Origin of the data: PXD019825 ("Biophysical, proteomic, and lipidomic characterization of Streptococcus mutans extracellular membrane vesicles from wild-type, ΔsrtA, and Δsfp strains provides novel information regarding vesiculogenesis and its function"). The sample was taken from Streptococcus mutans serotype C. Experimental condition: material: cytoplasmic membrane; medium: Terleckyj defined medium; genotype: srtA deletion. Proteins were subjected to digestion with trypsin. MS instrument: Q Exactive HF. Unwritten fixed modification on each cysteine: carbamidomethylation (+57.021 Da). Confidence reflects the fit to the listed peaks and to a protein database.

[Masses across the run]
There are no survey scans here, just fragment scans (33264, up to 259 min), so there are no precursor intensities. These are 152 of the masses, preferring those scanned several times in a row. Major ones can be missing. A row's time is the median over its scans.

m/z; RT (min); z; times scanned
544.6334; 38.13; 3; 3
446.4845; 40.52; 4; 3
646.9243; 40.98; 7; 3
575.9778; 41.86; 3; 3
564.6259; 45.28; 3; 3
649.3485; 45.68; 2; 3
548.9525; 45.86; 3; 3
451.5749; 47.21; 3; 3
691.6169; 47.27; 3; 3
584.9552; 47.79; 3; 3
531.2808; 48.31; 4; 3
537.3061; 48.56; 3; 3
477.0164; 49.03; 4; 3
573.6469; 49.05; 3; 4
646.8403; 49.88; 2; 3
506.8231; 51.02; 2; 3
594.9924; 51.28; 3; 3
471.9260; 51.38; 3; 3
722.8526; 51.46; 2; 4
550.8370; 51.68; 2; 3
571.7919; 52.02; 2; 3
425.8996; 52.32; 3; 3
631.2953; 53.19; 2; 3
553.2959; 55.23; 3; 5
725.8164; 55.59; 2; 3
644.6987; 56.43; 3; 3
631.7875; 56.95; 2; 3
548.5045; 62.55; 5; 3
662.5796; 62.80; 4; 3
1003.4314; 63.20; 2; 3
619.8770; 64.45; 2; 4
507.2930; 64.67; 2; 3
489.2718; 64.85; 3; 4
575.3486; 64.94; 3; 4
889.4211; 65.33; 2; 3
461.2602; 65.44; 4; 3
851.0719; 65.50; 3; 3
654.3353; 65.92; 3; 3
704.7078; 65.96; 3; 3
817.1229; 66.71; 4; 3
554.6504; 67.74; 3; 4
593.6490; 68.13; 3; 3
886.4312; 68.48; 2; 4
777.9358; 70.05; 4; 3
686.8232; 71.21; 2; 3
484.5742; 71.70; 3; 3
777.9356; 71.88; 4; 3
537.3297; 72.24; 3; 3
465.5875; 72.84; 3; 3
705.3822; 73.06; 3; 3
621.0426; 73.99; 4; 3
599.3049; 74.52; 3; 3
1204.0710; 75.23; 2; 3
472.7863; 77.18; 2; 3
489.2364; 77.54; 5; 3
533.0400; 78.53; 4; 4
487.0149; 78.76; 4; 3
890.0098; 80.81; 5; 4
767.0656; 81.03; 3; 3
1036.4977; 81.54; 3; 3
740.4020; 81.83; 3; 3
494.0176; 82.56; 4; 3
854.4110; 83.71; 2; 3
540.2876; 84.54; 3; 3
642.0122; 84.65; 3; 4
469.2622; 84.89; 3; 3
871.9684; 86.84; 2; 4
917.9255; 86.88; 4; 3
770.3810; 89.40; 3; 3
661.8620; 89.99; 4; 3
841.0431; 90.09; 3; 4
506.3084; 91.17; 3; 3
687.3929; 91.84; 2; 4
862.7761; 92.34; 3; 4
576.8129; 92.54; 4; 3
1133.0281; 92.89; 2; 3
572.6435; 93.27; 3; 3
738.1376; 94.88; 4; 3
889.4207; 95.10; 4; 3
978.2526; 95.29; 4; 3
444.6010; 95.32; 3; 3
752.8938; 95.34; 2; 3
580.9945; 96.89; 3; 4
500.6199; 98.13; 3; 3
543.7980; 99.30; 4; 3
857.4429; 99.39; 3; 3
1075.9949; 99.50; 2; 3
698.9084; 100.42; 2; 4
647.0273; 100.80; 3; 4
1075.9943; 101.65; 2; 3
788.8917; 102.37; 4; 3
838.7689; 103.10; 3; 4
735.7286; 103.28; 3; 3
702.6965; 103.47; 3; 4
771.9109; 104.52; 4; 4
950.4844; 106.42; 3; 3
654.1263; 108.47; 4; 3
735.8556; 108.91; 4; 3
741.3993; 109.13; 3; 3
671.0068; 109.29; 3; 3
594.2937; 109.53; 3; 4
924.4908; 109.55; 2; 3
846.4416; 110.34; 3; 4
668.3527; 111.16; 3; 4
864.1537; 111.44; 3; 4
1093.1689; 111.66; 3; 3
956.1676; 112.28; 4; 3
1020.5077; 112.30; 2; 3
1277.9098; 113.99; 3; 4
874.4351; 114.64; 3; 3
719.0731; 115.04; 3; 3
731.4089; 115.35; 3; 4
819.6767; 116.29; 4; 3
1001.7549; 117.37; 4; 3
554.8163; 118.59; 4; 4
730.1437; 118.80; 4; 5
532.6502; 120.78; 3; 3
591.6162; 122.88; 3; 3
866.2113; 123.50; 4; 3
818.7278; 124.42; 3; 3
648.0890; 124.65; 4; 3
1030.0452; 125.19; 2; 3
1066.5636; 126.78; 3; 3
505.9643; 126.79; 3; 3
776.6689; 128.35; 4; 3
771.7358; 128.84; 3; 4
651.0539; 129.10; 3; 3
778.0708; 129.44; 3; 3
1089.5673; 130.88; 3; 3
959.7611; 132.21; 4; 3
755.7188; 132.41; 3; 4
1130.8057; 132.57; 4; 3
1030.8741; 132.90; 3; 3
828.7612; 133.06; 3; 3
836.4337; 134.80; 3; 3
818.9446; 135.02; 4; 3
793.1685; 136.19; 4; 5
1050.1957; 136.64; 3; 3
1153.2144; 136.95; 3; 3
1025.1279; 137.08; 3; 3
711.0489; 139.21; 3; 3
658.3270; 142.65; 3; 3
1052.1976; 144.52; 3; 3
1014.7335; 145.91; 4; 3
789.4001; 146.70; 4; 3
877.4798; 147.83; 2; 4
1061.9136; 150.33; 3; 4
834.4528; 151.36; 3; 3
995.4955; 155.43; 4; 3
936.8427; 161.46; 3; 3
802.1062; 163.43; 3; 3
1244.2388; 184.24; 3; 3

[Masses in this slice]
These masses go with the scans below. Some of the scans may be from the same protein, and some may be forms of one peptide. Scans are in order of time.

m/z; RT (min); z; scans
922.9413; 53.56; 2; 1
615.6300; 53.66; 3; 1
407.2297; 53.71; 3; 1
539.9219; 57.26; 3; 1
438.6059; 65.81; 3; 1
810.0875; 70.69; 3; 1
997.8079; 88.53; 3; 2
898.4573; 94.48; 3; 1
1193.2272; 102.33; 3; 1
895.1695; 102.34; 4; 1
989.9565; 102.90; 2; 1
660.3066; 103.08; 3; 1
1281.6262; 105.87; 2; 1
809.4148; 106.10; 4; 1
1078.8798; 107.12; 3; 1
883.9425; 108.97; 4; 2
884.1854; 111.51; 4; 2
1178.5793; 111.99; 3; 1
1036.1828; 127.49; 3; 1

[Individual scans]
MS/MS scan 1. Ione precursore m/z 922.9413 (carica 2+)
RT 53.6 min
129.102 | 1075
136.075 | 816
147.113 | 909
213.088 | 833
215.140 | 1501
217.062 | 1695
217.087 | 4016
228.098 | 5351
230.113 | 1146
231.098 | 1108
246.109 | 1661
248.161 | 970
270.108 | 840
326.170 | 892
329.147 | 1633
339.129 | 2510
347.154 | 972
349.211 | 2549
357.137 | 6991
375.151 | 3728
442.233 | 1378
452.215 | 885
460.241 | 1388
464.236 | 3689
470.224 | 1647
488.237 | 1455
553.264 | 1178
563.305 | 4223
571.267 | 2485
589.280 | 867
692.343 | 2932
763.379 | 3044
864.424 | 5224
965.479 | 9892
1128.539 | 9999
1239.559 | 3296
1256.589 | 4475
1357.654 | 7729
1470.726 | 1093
Call: SGTELTQYTTAEVDTTK
Confidence in the match: 0.99
Protein: Major cell-surface adhesin PAc (pac, P11657)
Fragment assignments: 129.102 y1-H2O, 136.075 Y immonium, 147.113 y1, 213.088 TE-H2O internal, 215.140 LT internal, 228.098 b3-H2O, 230.113 TQ internal, 231.098 TE internal, 246.109 b3, 248.161 y2, 347.154 a4, 349.211 y3, 357.137 b4-H2O, 375.151 b4, 460.241 a5, 464.236 y4, 470.224 b5-H2O, 488.237 b5, 563.305 y5, 571.267 b6-H2O, 589.280 b6, 692.343 y6, 763.379 y7, 864.424 y8, 965.479 y9, 1128.539 y10, 1239.559 y11-NH3, 1256.589 y11, 1357.654 y12, 1470.726 y13

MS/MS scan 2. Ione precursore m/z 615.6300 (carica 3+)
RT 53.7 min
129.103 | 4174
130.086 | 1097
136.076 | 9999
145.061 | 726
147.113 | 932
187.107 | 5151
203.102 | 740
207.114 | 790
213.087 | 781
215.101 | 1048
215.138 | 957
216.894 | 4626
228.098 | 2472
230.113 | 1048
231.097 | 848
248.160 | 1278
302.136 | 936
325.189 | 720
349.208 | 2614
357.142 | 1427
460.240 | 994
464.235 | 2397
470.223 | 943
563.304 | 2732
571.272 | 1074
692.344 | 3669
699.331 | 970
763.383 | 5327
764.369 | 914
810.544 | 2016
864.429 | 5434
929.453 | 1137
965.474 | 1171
Same neutral mass as scan 1, at another charge and at about the same time. Shared peaks include that scan's y2, y3, y4, y5, y6, y7, y8 and y9.
Call: SGTELTQYTTAEVDTTK
Confidence in the match: 0.99
Protein: Major cell-surface adhesin PAc (pac, P11657)
Fragment assignments: 129.103 y1-H2O, 130.086 y1-NH3, 136.076 Y immonium, 145.061 b2, 147.113 y1, 187.107 VD-CO internal, 203.102 TT internal, 213.087 TE-H2O internal, 215.101 VD internal, 215.138 LT internal, 228.098 b3-H2O, 230.113 TQ internal, 231.097 TE internal, 248.160 y2, 302.136 TAE internal, 349.208 y3, 357.142 b4-H2O, 464.235 y4, 470.223 b5-H2O, 563.304 y5, 571.272 b6-H2O, 692.344 y6, 699.331 b7-H2O, 763.383 y7, 864.429 y8, 965.474 y9

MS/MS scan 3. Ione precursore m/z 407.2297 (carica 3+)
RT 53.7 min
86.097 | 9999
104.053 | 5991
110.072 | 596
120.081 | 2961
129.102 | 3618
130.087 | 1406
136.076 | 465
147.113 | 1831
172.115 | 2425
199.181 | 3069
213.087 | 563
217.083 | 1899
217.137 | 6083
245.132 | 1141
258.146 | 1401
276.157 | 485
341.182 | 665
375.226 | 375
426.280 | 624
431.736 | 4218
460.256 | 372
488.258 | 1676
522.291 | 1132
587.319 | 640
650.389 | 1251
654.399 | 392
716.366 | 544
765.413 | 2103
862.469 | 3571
Call: MLLPDKFVEK
Confidence in the match: 0.99
Protein: SAM-dependent MTase RsmB/NOP-type domain-containing protein (SMU_1139c, Q8DU19)
Fragment assignments: 86.097 L/I immonium, 104.053 M immonium, 120.081 F immonium, 129.102 y1-H2O, 130.087 y1-NH3, 147.113 y1, 213.087 PD internal, 217.137 a2, 245.132 b2, 258.146 y2-H2O, 276.157 y2, 341.182 b6-NH3^2, 375.226 y3, 431.736 y7^2, 522.291 y4, 587.319 PDKFV internal, 650.389 y5, 716.366 PDKFVE internal, 765.413 y6, 862.469 y7

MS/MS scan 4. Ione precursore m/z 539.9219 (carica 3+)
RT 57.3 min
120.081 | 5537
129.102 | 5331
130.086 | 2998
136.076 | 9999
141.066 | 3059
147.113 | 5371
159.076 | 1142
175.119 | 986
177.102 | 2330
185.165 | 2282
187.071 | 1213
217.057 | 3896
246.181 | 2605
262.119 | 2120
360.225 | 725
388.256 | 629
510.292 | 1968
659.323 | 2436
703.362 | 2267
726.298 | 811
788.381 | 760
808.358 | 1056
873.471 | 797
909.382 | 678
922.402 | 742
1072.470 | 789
Call: ADNPREFYDTYVK
Confidence in the match: 0.99
Protein: Major cell-surface adhesin PAc (pac, P11657) (or a close relative)
Fragment assignments: 120.081 F immonium, 129.102 y1-H2O, 130.086 y1-NH3, 136.076 Y immonium, 147.113 y1, 159.076 a2, 187.071 b2, 246.181 y2, 510.292 y4, 659.323 y10^2, 788.381 y6, 808.358 PREFYD internal

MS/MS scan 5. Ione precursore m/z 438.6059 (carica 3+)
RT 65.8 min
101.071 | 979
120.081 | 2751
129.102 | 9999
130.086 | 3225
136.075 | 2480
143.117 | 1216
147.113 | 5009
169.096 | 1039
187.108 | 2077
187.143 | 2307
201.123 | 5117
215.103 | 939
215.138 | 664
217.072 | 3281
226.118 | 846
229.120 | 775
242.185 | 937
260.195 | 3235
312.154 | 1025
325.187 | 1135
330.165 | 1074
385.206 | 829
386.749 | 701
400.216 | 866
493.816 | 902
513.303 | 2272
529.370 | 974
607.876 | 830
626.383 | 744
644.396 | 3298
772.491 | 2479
Call: VDITLKN(+0.98)GVIIK
Confidence in the match: 0.99
Protein: Major cell-surface adhesin PAc (pac, P11657)
Fragment assignments: 129.102 y1-H2O, 130.086 y1-NH3, 147.113 y1, 187.108 a2, 187.143 y3^2, 201.123 DI-CO internal, 215.103 b2, 215.138 IT internal, 229.120 DI internal, 242.185 y2-H2O, 260.195 y2, 312.154 DIT-H2O internal, 330.165 DIT internal, 385.206 N(+0.98)GVI internal, 386.749 y7^2, 400.216 KN(+0.98)GV internal, 493.816 y9^2, 529.370 y5, 607.876 y11^2, 644.396 y6, 772.491 y7

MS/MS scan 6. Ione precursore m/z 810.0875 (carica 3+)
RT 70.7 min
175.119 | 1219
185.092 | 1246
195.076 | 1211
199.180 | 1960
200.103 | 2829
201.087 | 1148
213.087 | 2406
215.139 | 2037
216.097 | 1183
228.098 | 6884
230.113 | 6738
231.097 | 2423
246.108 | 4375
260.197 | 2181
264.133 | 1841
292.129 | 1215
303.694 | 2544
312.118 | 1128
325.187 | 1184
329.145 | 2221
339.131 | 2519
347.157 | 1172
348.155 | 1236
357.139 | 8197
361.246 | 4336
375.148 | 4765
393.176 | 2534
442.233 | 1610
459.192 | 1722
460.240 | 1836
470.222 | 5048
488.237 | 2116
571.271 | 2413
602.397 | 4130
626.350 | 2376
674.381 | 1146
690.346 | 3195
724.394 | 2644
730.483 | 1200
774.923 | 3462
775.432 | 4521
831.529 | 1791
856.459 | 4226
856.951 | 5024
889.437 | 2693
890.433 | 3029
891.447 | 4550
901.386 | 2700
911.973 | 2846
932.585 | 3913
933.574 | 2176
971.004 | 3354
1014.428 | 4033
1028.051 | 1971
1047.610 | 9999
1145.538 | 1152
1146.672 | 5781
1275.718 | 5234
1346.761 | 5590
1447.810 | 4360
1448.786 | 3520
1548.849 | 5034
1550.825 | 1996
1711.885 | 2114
Compared with scan 2, this peptide measures about 583.37 Da heavier. Shifted by that mass: that scan's y1 to 730.483 (y7 here), y2 to 831.529 (y8 here), y3 to 932.585 (y9 here), y4 to 1047.610 (y10 here), y5 to 1146.672 (y11 here).
Call: SGTELTQYTTAEVDTTKGAITIK
Confidence in the match: 0.99
Protein: Major cell-surface adhesin PAc (pac, P11657)
Fragment assignments: 201.087 AE internal, 213.087 TE-H2O internal, 215.139 LT internal, 228.098 b3-H2O, 230.113 TQ internal, 231.097 TE internal, 246.108 b3, 260.197 y2, 264.133 QY-CO internal, 292.129 QY internal, 347.157 a4, 357.139 b4-H2O, 361.246 y3, 375.148 b4, 393.176 TQY internal, 460.240 a5, 470.222 b5-H2O, 488.237 b5, 571.271 b6-H2O, 602.397 y6, 724.394 y14^2, 730.483 y7, 774.923 y15^2, 831.529 y8, 856.459 y16^2, 911.973 y17-NH3^2, 932.585 y9, 971.004 y18^2, 1047.610 y10, 1146.672 y11, 1275.718 y12, 1346.761 y13, 1447.810 y14, 1548.849 y15, 1711.885 y16

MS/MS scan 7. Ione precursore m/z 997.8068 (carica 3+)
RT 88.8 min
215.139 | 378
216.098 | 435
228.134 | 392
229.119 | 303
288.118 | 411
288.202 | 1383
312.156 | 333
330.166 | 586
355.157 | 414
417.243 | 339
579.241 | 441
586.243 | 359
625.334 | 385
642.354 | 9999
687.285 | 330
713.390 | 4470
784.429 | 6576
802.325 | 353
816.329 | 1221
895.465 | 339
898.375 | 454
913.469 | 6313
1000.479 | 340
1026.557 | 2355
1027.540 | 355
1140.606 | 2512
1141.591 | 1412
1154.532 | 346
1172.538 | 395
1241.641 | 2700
Call: ITDAN(+0.98)GNEVTGVSVDNYTNLEAAPQEIR
Confidence in the match: 0.80
Other possibilities: ITDANGN(+0.98)EVTGVSVDNYTNLEAAPQEIR (0.15)
These differ only in where the modification sits.
Protein: Major cell-surface adhesin PAc (pac, P11657) (or a close relative)
Fragment assignments (top candidate): 215.139 b2, 216.098 TN internal, 228.134 NL internal, 229.119 EV internal, 288.118 TDA internal, 288.202 y2, 312.156 b3-H2O, 330.166 b3, 355.157 PQE internal, 417.243 y3, 625.334 y5-NH3, 642.354 y5, 687.285 b7, 713.390 y6, 784.429 y7, 816.329 b8, 895.465 y8-H2O, 898.375 b9-NH3, 913.469 y8, 1026.557 y9, 1140.606 y10, 1154.532 b12-H2O, 1172.538 b12, 1241.641 y11

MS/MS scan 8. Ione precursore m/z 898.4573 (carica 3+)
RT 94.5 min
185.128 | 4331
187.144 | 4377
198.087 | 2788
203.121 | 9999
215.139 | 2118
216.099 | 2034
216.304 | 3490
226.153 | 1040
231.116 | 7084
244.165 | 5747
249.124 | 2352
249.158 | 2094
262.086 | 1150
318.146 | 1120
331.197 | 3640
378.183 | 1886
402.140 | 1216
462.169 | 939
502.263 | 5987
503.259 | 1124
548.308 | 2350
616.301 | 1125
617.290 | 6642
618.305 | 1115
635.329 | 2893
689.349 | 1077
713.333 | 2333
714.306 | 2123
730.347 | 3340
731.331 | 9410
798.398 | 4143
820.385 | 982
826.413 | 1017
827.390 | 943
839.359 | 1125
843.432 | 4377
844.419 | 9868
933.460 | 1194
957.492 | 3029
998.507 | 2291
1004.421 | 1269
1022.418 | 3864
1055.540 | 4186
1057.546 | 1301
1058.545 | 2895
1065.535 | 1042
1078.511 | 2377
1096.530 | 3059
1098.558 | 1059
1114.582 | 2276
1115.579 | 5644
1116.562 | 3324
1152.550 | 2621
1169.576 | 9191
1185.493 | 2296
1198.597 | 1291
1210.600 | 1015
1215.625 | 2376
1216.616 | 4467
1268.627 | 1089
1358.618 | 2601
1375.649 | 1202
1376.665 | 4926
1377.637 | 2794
Call: IAVGTFENTYINTVNGVTYSSNTVK isolated at M+1
Confidence in the match: 0.85
Protein: Major cell-surface adhesin PAc (pac, P11657) (or a close relative)
Fragment assignments: 185.128 b2, 548.308 y5, 618.305 y6-NH3, 635.329 y6, 798.398 y7, 933.460 b9, 998.507 y9, 1055.540 y10, 1078.511 b10-H2O, 1096.530 b10, 1152.550 y11-NH3, 1169.576 y11, 1268.627 y12

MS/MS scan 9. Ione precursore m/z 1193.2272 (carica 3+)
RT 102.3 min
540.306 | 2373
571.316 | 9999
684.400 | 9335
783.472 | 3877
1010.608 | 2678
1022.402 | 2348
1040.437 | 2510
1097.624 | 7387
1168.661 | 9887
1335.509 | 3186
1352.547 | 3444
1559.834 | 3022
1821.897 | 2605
Call: QMGQTGGSYENQAYQIDFGNGYASNIVINNVPK
Confidence in the match: 0.90
Protein: Major cell-surface adhesin PAc (pac, P11657)
Fragment assignments: 540.306 y10-H2O^2, 571.316 y5, 684.400 y6, 783.472 y7, 1097.624 y10, 1168.661 y11, 1335.509 b13-NH3, 1352.547 b13, 1821.897 y17

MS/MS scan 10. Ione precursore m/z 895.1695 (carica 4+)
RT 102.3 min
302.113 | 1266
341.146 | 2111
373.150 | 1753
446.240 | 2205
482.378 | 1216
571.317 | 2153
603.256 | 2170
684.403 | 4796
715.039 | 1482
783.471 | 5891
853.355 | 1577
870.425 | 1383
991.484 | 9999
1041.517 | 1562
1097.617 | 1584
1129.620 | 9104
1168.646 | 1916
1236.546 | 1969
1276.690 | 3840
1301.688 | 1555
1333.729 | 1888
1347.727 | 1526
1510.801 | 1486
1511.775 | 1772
Same neutral mass as scan 9, at another charge and at about the same time. The peaks in common include scan 9's y5, y6, y7, y10 and y11.
Call: QMGQTGGSYENQAYQIDFGNGYASNIVINNVPK
Confidence in the match: 0.60
Protein: Major cell-surface adhesin PAc (pac, P11657), if the peptide is right
Fragment assignments: 571.317 y5, 603.256 b6, 684.403 y6, 783.471 y7, 1097.617 y10, 1168.646 y11

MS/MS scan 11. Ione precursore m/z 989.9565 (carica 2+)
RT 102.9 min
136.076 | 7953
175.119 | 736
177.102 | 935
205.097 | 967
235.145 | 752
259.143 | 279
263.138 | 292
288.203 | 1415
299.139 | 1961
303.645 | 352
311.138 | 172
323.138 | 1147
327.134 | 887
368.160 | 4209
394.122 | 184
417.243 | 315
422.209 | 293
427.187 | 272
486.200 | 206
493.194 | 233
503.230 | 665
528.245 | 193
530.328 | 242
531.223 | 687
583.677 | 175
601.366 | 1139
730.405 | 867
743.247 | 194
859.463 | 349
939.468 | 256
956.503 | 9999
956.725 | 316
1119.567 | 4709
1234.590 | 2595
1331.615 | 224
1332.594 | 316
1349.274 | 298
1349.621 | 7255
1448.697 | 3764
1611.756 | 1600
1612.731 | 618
Call: GFYYVDDYPEEALELR
Confidence in the match: 0.99
Protein: Major cell-surface adhesin PAc (pac, P11657) (or a close relative)
Fragment assignments: 136.076 Y immonium, 175.119 y1, 177.102 a2, 205.097 b2, 235.145 YV-CO internal, 263.138 YV internal, 288.203 y2, 299.139 YY-CO internal, 311.138 FY internal, 327.134 YY internal, 368.160 b3, 394.122 DDY internal, 417.243 y3, 493.194 YVDD internal, 503.230 a4, 530.328 y4, 531.223 b4, 601.366 y5, 730.405 y6, 859.463 y7, 939.468 y8-NH3, 956.503 y8, 1119.567 y9, 1234.590 y10, 1331.615 y11-H2O, 1332.594 y11-NH3, 1349.621 y11, 1448.697 y12, 1611.756 y13

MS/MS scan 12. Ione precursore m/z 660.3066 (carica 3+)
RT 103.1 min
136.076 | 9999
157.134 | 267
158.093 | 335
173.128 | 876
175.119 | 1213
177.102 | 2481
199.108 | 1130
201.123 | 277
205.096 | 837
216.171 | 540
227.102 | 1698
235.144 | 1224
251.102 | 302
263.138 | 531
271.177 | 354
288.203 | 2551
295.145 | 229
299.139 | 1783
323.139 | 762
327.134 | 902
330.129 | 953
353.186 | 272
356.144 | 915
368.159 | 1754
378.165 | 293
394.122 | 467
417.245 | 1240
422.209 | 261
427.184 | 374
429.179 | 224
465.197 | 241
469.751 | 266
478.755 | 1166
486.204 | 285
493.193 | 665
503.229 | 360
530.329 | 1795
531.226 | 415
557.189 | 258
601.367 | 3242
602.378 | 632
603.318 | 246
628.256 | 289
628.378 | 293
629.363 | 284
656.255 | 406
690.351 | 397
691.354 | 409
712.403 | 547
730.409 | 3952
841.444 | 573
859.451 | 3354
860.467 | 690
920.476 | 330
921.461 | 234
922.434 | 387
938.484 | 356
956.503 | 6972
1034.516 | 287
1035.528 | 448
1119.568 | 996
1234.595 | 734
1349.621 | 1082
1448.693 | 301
Same neutral mass as scan 11, in a different charge state and at about the same time. The peaks in common include that scan's y5, y6, y7, y8, y9, y10, y11 and y12.
Call: GFYYVDDYPEEALELR
Confidence in the match: 0.99
Protein: Major cell-surface adhesin PAc (pac, P11657) (or a close relative)
Fragment assignments: 136.076 Y immonium, 158.093 y1-NH3, 175.119 y1, 177.102 a2, 199.108 PE-CO internal, 205.096 b2, 227.102 PE internal, 235.144 YV-CO internal, 263.138 YV internal, 271.177 y2-NH3, 288.203 y2, 299.139 YY-CO internal, 327.134 YY internal, 330.129 VDD internal, 356.144 PEE internal, 368.159 b3, 378.165 YVD internal, 394.122 DDY internal, 417.245 y3, 427.184 PEEA internal, 469.751 y8-H2O^2, 478.755 y8^2, 493.193 YVDD internal, 503.229 a4, 530.329 y4, 531.226 b4, 601.367 y5, 712.403 y6-H2O, 730.409 y6, 841.444 y7-H2O, 859.451 y7, 956.503 y8, 1119.568 y9, 1234.595 y10, 1349.621 y11, 1448.693 y12

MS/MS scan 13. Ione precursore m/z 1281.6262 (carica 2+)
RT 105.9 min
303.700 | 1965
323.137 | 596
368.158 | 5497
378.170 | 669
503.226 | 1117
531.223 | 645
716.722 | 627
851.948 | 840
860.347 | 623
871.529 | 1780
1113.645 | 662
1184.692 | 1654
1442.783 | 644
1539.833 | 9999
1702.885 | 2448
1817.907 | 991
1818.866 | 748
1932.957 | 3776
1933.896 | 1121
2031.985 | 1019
Compared with scan 11, the neutral mass is about 583.34 Da heavier. Shared peaks include scan 11's b3 and b4. Moved by the same mass: scan 11's y2 to 871.529 (y7 here), y4 to 1113.645 (y9 here), y5 to 1184.692 (y10 here), y7 to 1442.783 (y12 here), y8 to 1539.833 (y13 here).
Call: GFYYVDDYPEEALELRQDLVK
Confidence in the match: 0.99
Protein: Major cell-surface adhesin PAc (pac, P11657) (or a close relative)
Fragment assignments: 368.158 b3, 503.226 a4, 531.223 b4, 851.948 y14^2, 860.347 b7, 871.529 y7, 1113.645 y9, 1184.692 y10, 1442.783 y12, 1539.833 y13, 1702.885 y14, 1817.907 y15, 1932.957 y16, 2031.985 y17

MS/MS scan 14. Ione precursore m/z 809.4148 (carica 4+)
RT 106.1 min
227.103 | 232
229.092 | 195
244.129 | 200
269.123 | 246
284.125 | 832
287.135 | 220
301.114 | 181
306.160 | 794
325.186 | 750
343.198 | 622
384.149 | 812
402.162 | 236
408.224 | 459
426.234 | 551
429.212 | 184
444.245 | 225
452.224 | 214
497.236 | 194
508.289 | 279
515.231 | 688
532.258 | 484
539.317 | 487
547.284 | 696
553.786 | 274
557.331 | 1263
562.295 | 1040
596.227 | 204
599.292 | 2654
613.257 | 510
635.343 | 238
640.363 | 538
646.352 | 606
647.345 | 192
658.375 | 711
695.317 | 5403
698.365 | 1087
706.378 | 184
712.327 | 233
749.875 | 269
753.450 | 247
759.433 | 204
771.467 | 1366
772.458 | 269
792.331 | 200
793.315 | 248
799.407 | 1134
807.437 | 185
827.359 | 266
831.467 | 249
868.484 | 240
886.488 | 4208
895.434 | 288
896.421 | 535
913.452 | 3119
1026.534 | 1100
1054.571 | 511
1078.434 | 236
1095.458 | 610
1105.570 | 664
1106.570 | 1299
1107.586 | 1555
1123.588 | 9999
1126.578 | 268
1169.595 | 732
Call: KDVTLTLDPADTNNVDGQTIPLNTVFNYR
Confidence in the match: 0.99
Protein: Major cell-surface adhesin PAc (pac, P11657) (or a close relative)
Fragment assignments: 227.103 b2-NH3, 229.092 NN internal, 244.129 b2, 269.123 GQT-H2O internal, 284.125 DPA internal, 287.135 GQT internal, 301.114 DGQ internal, 325.186 b3-H2O, 343.198 b3, 402.162 ADTN internal, 426.234 b4-H2O, 429.212 TNNV internal, 444.245 b4, 452.224 y3, 539.317 b5-H2O, 553.786 y9-NH3^2, 557.331 b5, 562.295 y9^2, 599.292 y4, 613.257 PADTNN internal, 640.363 b6-H2O, 658.375 b6, 698.365 y5, 749.875 b14^2, 753.450 b7-H2O, 771.467 b7, 799.407 y6, 868.484 b8-H2O, 886.488 b8, 895.434 y7-H2O, 896.421 y7-NH3, 913.452 y7, 1026.534 y8, 1054.571 b10, 1105.570 y9-H2O, 1106.570 y9-NH3, 1123.588 y9, 1169.595 b11

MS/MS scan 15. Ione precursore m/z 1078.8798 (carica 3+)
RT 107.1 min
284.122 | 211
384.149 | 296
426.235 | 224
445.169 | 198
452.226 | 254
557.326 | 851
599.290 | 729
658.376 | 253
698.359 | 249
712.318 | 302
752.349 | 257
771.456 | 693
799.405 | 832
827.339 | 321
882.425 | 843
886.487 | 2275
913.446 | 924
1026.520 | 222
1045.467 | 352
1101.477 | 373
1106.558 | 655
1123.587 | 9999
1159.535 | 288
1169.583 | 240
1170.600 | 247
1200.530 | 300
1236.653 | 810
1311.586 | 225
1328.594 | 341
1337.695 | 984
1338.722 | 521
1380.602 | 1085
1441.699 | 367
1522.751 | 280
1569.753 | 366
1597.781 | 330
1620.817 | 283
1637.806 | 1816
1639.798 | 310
Same neutral mass as scan 14, at another charge. The peaks in common include scan 14's b11, y3, y4, y5, y6, y7, y8 and y9.
Call: KDVTLTLDPADTNNVDGQTIPLNTVFNYR
Confidence in the match: 0.99
Protein: Major cell-surface adhesin PAc (pac, P11657) (or a close relative)
Fragment assignments: 284.122 DPA internal, 426.235 b4-H2O, 452.226 y3, 557.326 b5, 599.290 y4, 658.376 b6, 698.359 y5, 771.456 b7, 799.405 y6, 886.487 b8, 913.446 y7, 1026.520 y8, 1106.558 y9-NH3, 1123.587 y9, 1169.583 b11, 1236.653 y10, 1337.695 y11, 1597.781 b15, 1620.817 y14-NH3, 1637.806 y14

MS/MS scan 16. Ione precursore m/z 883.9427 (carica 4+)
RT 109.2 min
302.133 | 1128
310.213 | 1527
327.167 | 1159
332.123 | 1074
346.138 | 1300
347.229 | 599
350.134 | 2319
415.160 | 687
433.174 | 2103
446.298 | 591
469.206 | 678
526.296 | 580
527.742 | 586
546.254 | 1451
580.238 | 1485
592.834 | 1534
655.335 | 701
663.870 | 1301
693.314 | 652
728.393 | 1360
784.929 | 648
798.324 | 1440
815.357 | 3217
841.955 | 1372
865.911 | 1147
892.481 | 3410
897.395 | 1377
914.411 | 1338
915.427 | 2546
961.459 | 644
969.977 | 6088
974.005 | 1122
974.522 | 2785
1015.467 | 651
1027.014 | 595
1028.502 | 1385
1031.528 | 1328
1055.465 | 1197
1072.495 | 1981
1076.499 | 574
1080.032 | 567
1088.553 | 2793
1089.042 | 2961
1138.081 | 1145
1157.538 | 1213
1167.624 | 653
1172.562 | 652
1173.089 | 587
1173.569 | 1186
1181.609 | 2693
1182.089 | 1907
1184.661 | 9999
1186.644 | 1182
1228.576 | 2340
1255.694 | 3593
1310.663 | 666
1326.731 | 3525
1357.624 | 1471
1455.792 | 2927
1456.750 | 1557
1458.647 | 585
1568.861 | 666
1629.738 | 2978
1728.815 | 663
Call: ITDANGNEVTGVSVDNYTNLEAAPQEIRDVLSK
Confidence in the match: 0.99
Protein: Major cell-surface adhesin PAc (pac, P11657) (or a close relative)
Fragment assignments: 302.133 SVD internal, 347.229 y3, 415.160 NGNE internal, 446.298 y4, 592.834 y10^2, 663.870 y12^2, 728.393 y13^2, 784.929 y14^2, 798.324 b8-NH3, 815.357 b8, 841.955 y15^2, 892.481 y16^2, 897.395 b9-NH3, 914.411 b9, 974.005 y17^2, 1015.467 b10, 1055.465 b11-NH3, 1072.495 b11, 1080.032 y19-NH3^2, 1088.553 y19^2, 1138.081 y20^2, 1167.624 y10-NH3, 1173.089 y21-NH3^2, 1181.609 y21^2, 1184.661 y10, 1255.694 y11, 1326.731 y12, 1455.792 y13, 1568.861 y14

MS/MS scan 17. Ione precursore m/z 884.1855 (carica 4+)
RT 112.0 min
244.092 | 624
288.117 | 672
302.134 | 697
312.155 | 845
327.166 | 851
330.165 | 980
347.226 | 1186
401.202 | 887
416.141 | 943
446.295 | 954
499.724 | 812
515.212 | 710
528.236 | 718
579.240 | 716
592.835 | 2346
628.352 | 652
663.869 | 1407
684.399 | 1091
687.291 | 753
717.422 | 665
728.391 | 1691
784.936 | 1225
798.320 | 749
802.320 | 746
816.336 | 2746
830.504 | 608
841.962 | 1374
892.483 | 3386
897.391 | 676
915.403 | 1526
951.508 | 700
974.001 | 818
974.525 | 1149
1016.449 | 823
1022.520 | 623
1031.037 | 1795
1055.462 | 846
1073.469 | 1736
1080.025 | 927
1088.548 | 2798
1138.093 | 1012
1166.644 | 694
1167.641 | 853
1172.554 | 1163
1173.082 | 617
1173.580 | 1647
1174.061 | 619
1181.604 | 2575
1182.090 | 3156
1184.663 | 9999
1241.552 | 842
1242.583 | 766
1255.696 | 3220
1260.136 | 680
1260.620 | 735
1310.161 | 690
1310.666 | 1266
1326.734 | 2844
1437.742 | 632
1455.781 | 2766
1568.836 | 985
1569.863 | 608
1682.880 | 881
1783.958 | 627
Relative to scan 16, this peptide measures about 0.97 Da heavier. Recurring here: scan 16's y14, y14^2, y15^2, y16^2, y17^2, y19^2, y20^2 and y21^2. Moved by the same mass: that scan's b8 to 816.336, b9 to 915.403, b10 to 1016.449, b11 to 1073.469.
Call: ITDAN(+0.98)GNEVTGVSVDNYTNLEAAPQEIRDVLSK
Confidence in the match: 0.75
Other possibilities: ITDANGN(+0.98)EVTGVSVDNYTNLEAAPQEIRDVLSK (0.20)
These differ only in where the modification sits.
Protein: Major cell-surface adhesin PAc (pac, P11657) (or a close relative)
Fragment assignments (top candidate): 244.092 NE internal, 288.117 TDA internal, 302.134 SVD internal, 312.155 b3-H2O, 330.165 b3, 347.226 y3, 401.202 b4, 416.141 N(+0.98)GNE internal, 446.295 y4, 592.835 y10^2, 628.352 y11^2, 663.869 y12^2, 687.291 b7, 717.422 y6, 728.391 y13^2, 784.936 y14^2, 798.320 b8-H2O, 816.336 b8, 830.504 y7, 841.962 y15^2, 892.483 y16^2, 897.391 b9-H2O, 915.403 b9, 974.001 y17^2, 1016.449 b10, 1022.520 y18-NH3^2, 1031.037 y18^2, 1055.462 b11-H2O, 1073.469 b11, 1080.025 y19-NH3^2, 1088.548 y19^2, 1138.093 y20^2, 1166.644 y10-H2O, 1167.641 y10-NH3, 1172.554 b12, 1173.082 y21-NH3^2, 1173.580 y21-NH3^2 isotope, 1181.604 y21^2, 1184.663 y10, 1241.552 b13-H2O, 1255.696 y11, 1310.161 y24^2, 1310.666 y24^2 isotope, 1326.734 y12, 1455.781 y13, 1568.836 y14, 1682.880 y15, 1783.958 y16

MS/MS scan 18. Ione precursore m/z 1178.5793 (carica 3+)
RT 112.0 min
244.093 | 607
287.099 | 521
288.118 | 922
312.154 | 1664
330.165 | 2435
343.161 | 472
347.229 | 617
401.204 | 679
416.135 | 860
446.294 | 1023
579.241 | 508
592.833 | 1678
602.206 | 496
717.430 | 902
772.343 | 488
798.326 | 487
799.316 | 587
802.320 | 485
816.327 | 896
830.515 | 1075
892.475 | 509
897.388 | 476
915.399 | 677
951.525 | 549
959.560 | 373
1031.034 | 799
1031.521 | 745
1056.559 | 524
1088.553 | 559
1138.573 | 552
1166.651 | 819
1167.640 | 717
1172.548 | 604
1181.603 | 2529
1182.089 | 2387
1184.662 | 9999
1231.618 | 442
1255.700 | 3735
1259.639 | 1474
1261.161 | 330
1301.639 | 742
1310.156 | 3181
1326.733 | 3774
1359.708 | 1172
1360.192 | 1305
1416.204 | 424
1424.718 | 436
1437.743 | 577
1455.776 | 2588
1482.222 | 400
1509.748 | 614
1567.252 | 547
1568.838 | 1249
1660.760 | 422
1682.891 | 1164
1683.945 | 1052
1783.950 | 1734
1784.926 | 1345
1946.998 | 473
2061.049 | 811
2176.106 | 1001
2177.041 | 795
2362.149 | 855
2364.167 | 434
Compared with scan 16, the neutral mass is about 0.97 Da heavier. Recurring here: that scan's y10^2, y11, y12, y13, y14, y16^2, y19^2 and y21^2. Shifted by that mass: that scan's b8 to 816.327, b9 to 915.399.
Call: ITDAN(+0.98)GNEVTGVSVDNYTNLEAAPQEIRDVLSK
Confidence in the match: 0.95
Protein: Major cell-surface adhesin PAc (pac, P11657) (or a close relative)
Fragment assignments: 244.093 NE internal, 287.099 N(+0.98)GN internal, 288.118 TDA internal, 312.154 b3-H2O, 330.165 b3, 343.161 NEV internal, 347.229 y3, 401.204 b4, 446.294 y4, 592.833 y10^2, 717.430 y6, 798.326 b8-H2O, 799.316 b8-NH3, 816.327 b8, 830.515 y7, 892.475 y16^2, 897.388 b9-H2O, 915.399 b9, 959.560 y8, 1031.034 y18^2, 1088.553 y19^2, 1166.651 y10-H2O, 1167.640 y10-NH3, 1172.548 b12, 1181.603 y21^2, 1184.662 y10, 1255.700 y11, 1259.639 y23^2, 1301.639 y24-NH3^2, 1310.156 y24^2, 1326.733 y12, 1359.708 y25^2, 1437.743 y13-H2O, 1455.776 y13, 1509.748 y28^2, 1567.252 y29^2, 1568.838 y14, 1682.891 y15, 1783.950 y16, 1946.998 y17, 2061.049 y18, 2176.106 y19, 2362.149 y21

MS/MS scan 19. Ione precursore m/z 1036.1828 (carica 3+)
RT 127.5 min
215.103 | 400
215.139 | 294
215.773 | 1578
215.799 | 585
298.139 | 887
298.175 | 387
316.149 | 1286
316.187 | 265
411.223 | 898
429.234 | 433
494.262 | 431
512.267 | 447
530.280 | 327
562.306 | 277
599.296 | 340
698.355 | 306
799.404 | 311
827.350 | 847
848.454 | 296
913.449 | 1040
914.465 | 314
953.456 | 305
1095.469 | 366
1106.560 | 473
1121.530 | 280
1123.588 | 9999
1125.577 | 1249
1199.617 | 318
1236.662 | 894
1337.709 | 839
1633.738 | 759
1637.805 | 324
Relative to scan 15, the neutral mass is about 128.09 Da lighter. The peaks in common include scan 15's y4, y5, y6, y7, y9, y10, y11 and y14. Shifted by that mass: scan 15's b5 to 429.234 (b4 here), b6 to 530.280 (b5 here).
Call: DVTLTLDPADTNNVDGQTIPLNTVFNYR
Confidence in the match: 0.90
Protein: Major cell-surface adhesin PAc (pac, P11657) (or a close relative)
Fragment assignments: 215.103 b2, 215.139 TL internal, 298.139 b3-H2O, 298.175 TLT-H2O internal, 316.149 b3, 316.187 TLT internal, 411.223 b4-H2O, 429.234 b4, 512.267 b5-H2O, 530.280 b5, 562.306 y9^2, 599.296 y4, 698.355 y5, 799.404 y6, 913.449 y7, 1106.560 y9-NH3, 1123.588 y9, 1236.662 y10, 1337.709 y11, 1637.805 y14

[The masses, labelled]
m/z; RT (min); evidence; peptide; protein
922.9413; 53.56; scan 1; SGTELTQYTTAEVDTTK; pac
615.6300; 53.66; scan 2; SGTELTQYTTAEVDTTK; pac
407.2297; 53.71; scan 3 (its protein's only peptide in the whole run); MLLPDKFVEK; SAM-dependent MTase RsmB/NOP-type domain-containing protein (Q8DU19) (rests on one peptide)
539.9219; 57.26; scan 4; ADNPREFYDTYVK; pac (or a close relative)
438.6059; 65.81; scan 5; VDITLKN(+0.98)GVIIK; pac
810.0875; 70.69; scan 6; SGTELTQYTTAEVDTTKGAITIK; pac
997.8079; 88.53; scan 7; ITDAN(+0.98)GNEVTGVSVDNYTNLEAAPQEIR (site uncertain); pac (or a close relative)
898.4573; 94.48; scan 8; IAVGTFENTYINTVNGVTYSSNTVK isolated at M+1; pac (or a close relative)
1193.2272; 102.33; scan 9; QMGQTGGSYENQAYQIDFGNGYASNIVINNVPK; pac
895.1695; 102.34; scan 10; QMGQTGGSYENQAYQIDFGNGYASNIVINNVPK (uncertain); pac, if the peptide is right
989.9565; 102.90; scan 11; GFYYVDDYPEEALELR; pac (or a close relative)
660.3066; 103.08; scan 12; GFYYVDDYPEEALELR; pac (or a close relative)
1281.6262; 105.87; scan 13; GFYYVDDYPEEALELRQDLVK; pac (or a close relative)
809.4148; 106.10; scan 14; KDVTLTLDPADTNNVDGQTIPLNTVFNYR; pac (or a close relative)
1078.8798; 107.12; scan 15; KDVTLTLDPADTNNVDGQTIPLNTVFNYR; pac (or a close relative)
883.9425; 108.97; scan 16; ITDANGNEVTGVSVDNYTNLEAAPQEIRDVLSK; pac (or a close relative)
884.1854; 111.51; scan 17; ITDAN(+0.98)GNEVTGVSVDNYTNLEAAPQEIRDVLSK (site uncertain); pac (or a close relative)
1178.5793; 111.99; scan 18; ITDAN(+0.98)GNEVTGVSVDNYTNLEAAPQEIRDVLSK; pac (or a close relative)
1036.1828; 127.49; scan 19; DVTLTLDPADTNNVDGQTIPLNTVFNYR; pac (or a close relative)

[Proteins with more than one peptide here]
- Scans 1, 2, 4, 5, 6, 7, 8, 9, 11, 12, 13, 14, 15, 16, 17, 18 and 19: 12 peptides of Major cell-surface adhesin PAc (pac, P11657). These scans cover residues 1205-1258, 1272-1284, 1300-1332, 1337-1365, 1405-1439 and 1465-1489 of its 1565 residues. 8 of the peptides could also come from a close relative. Scan 10 may belong here too.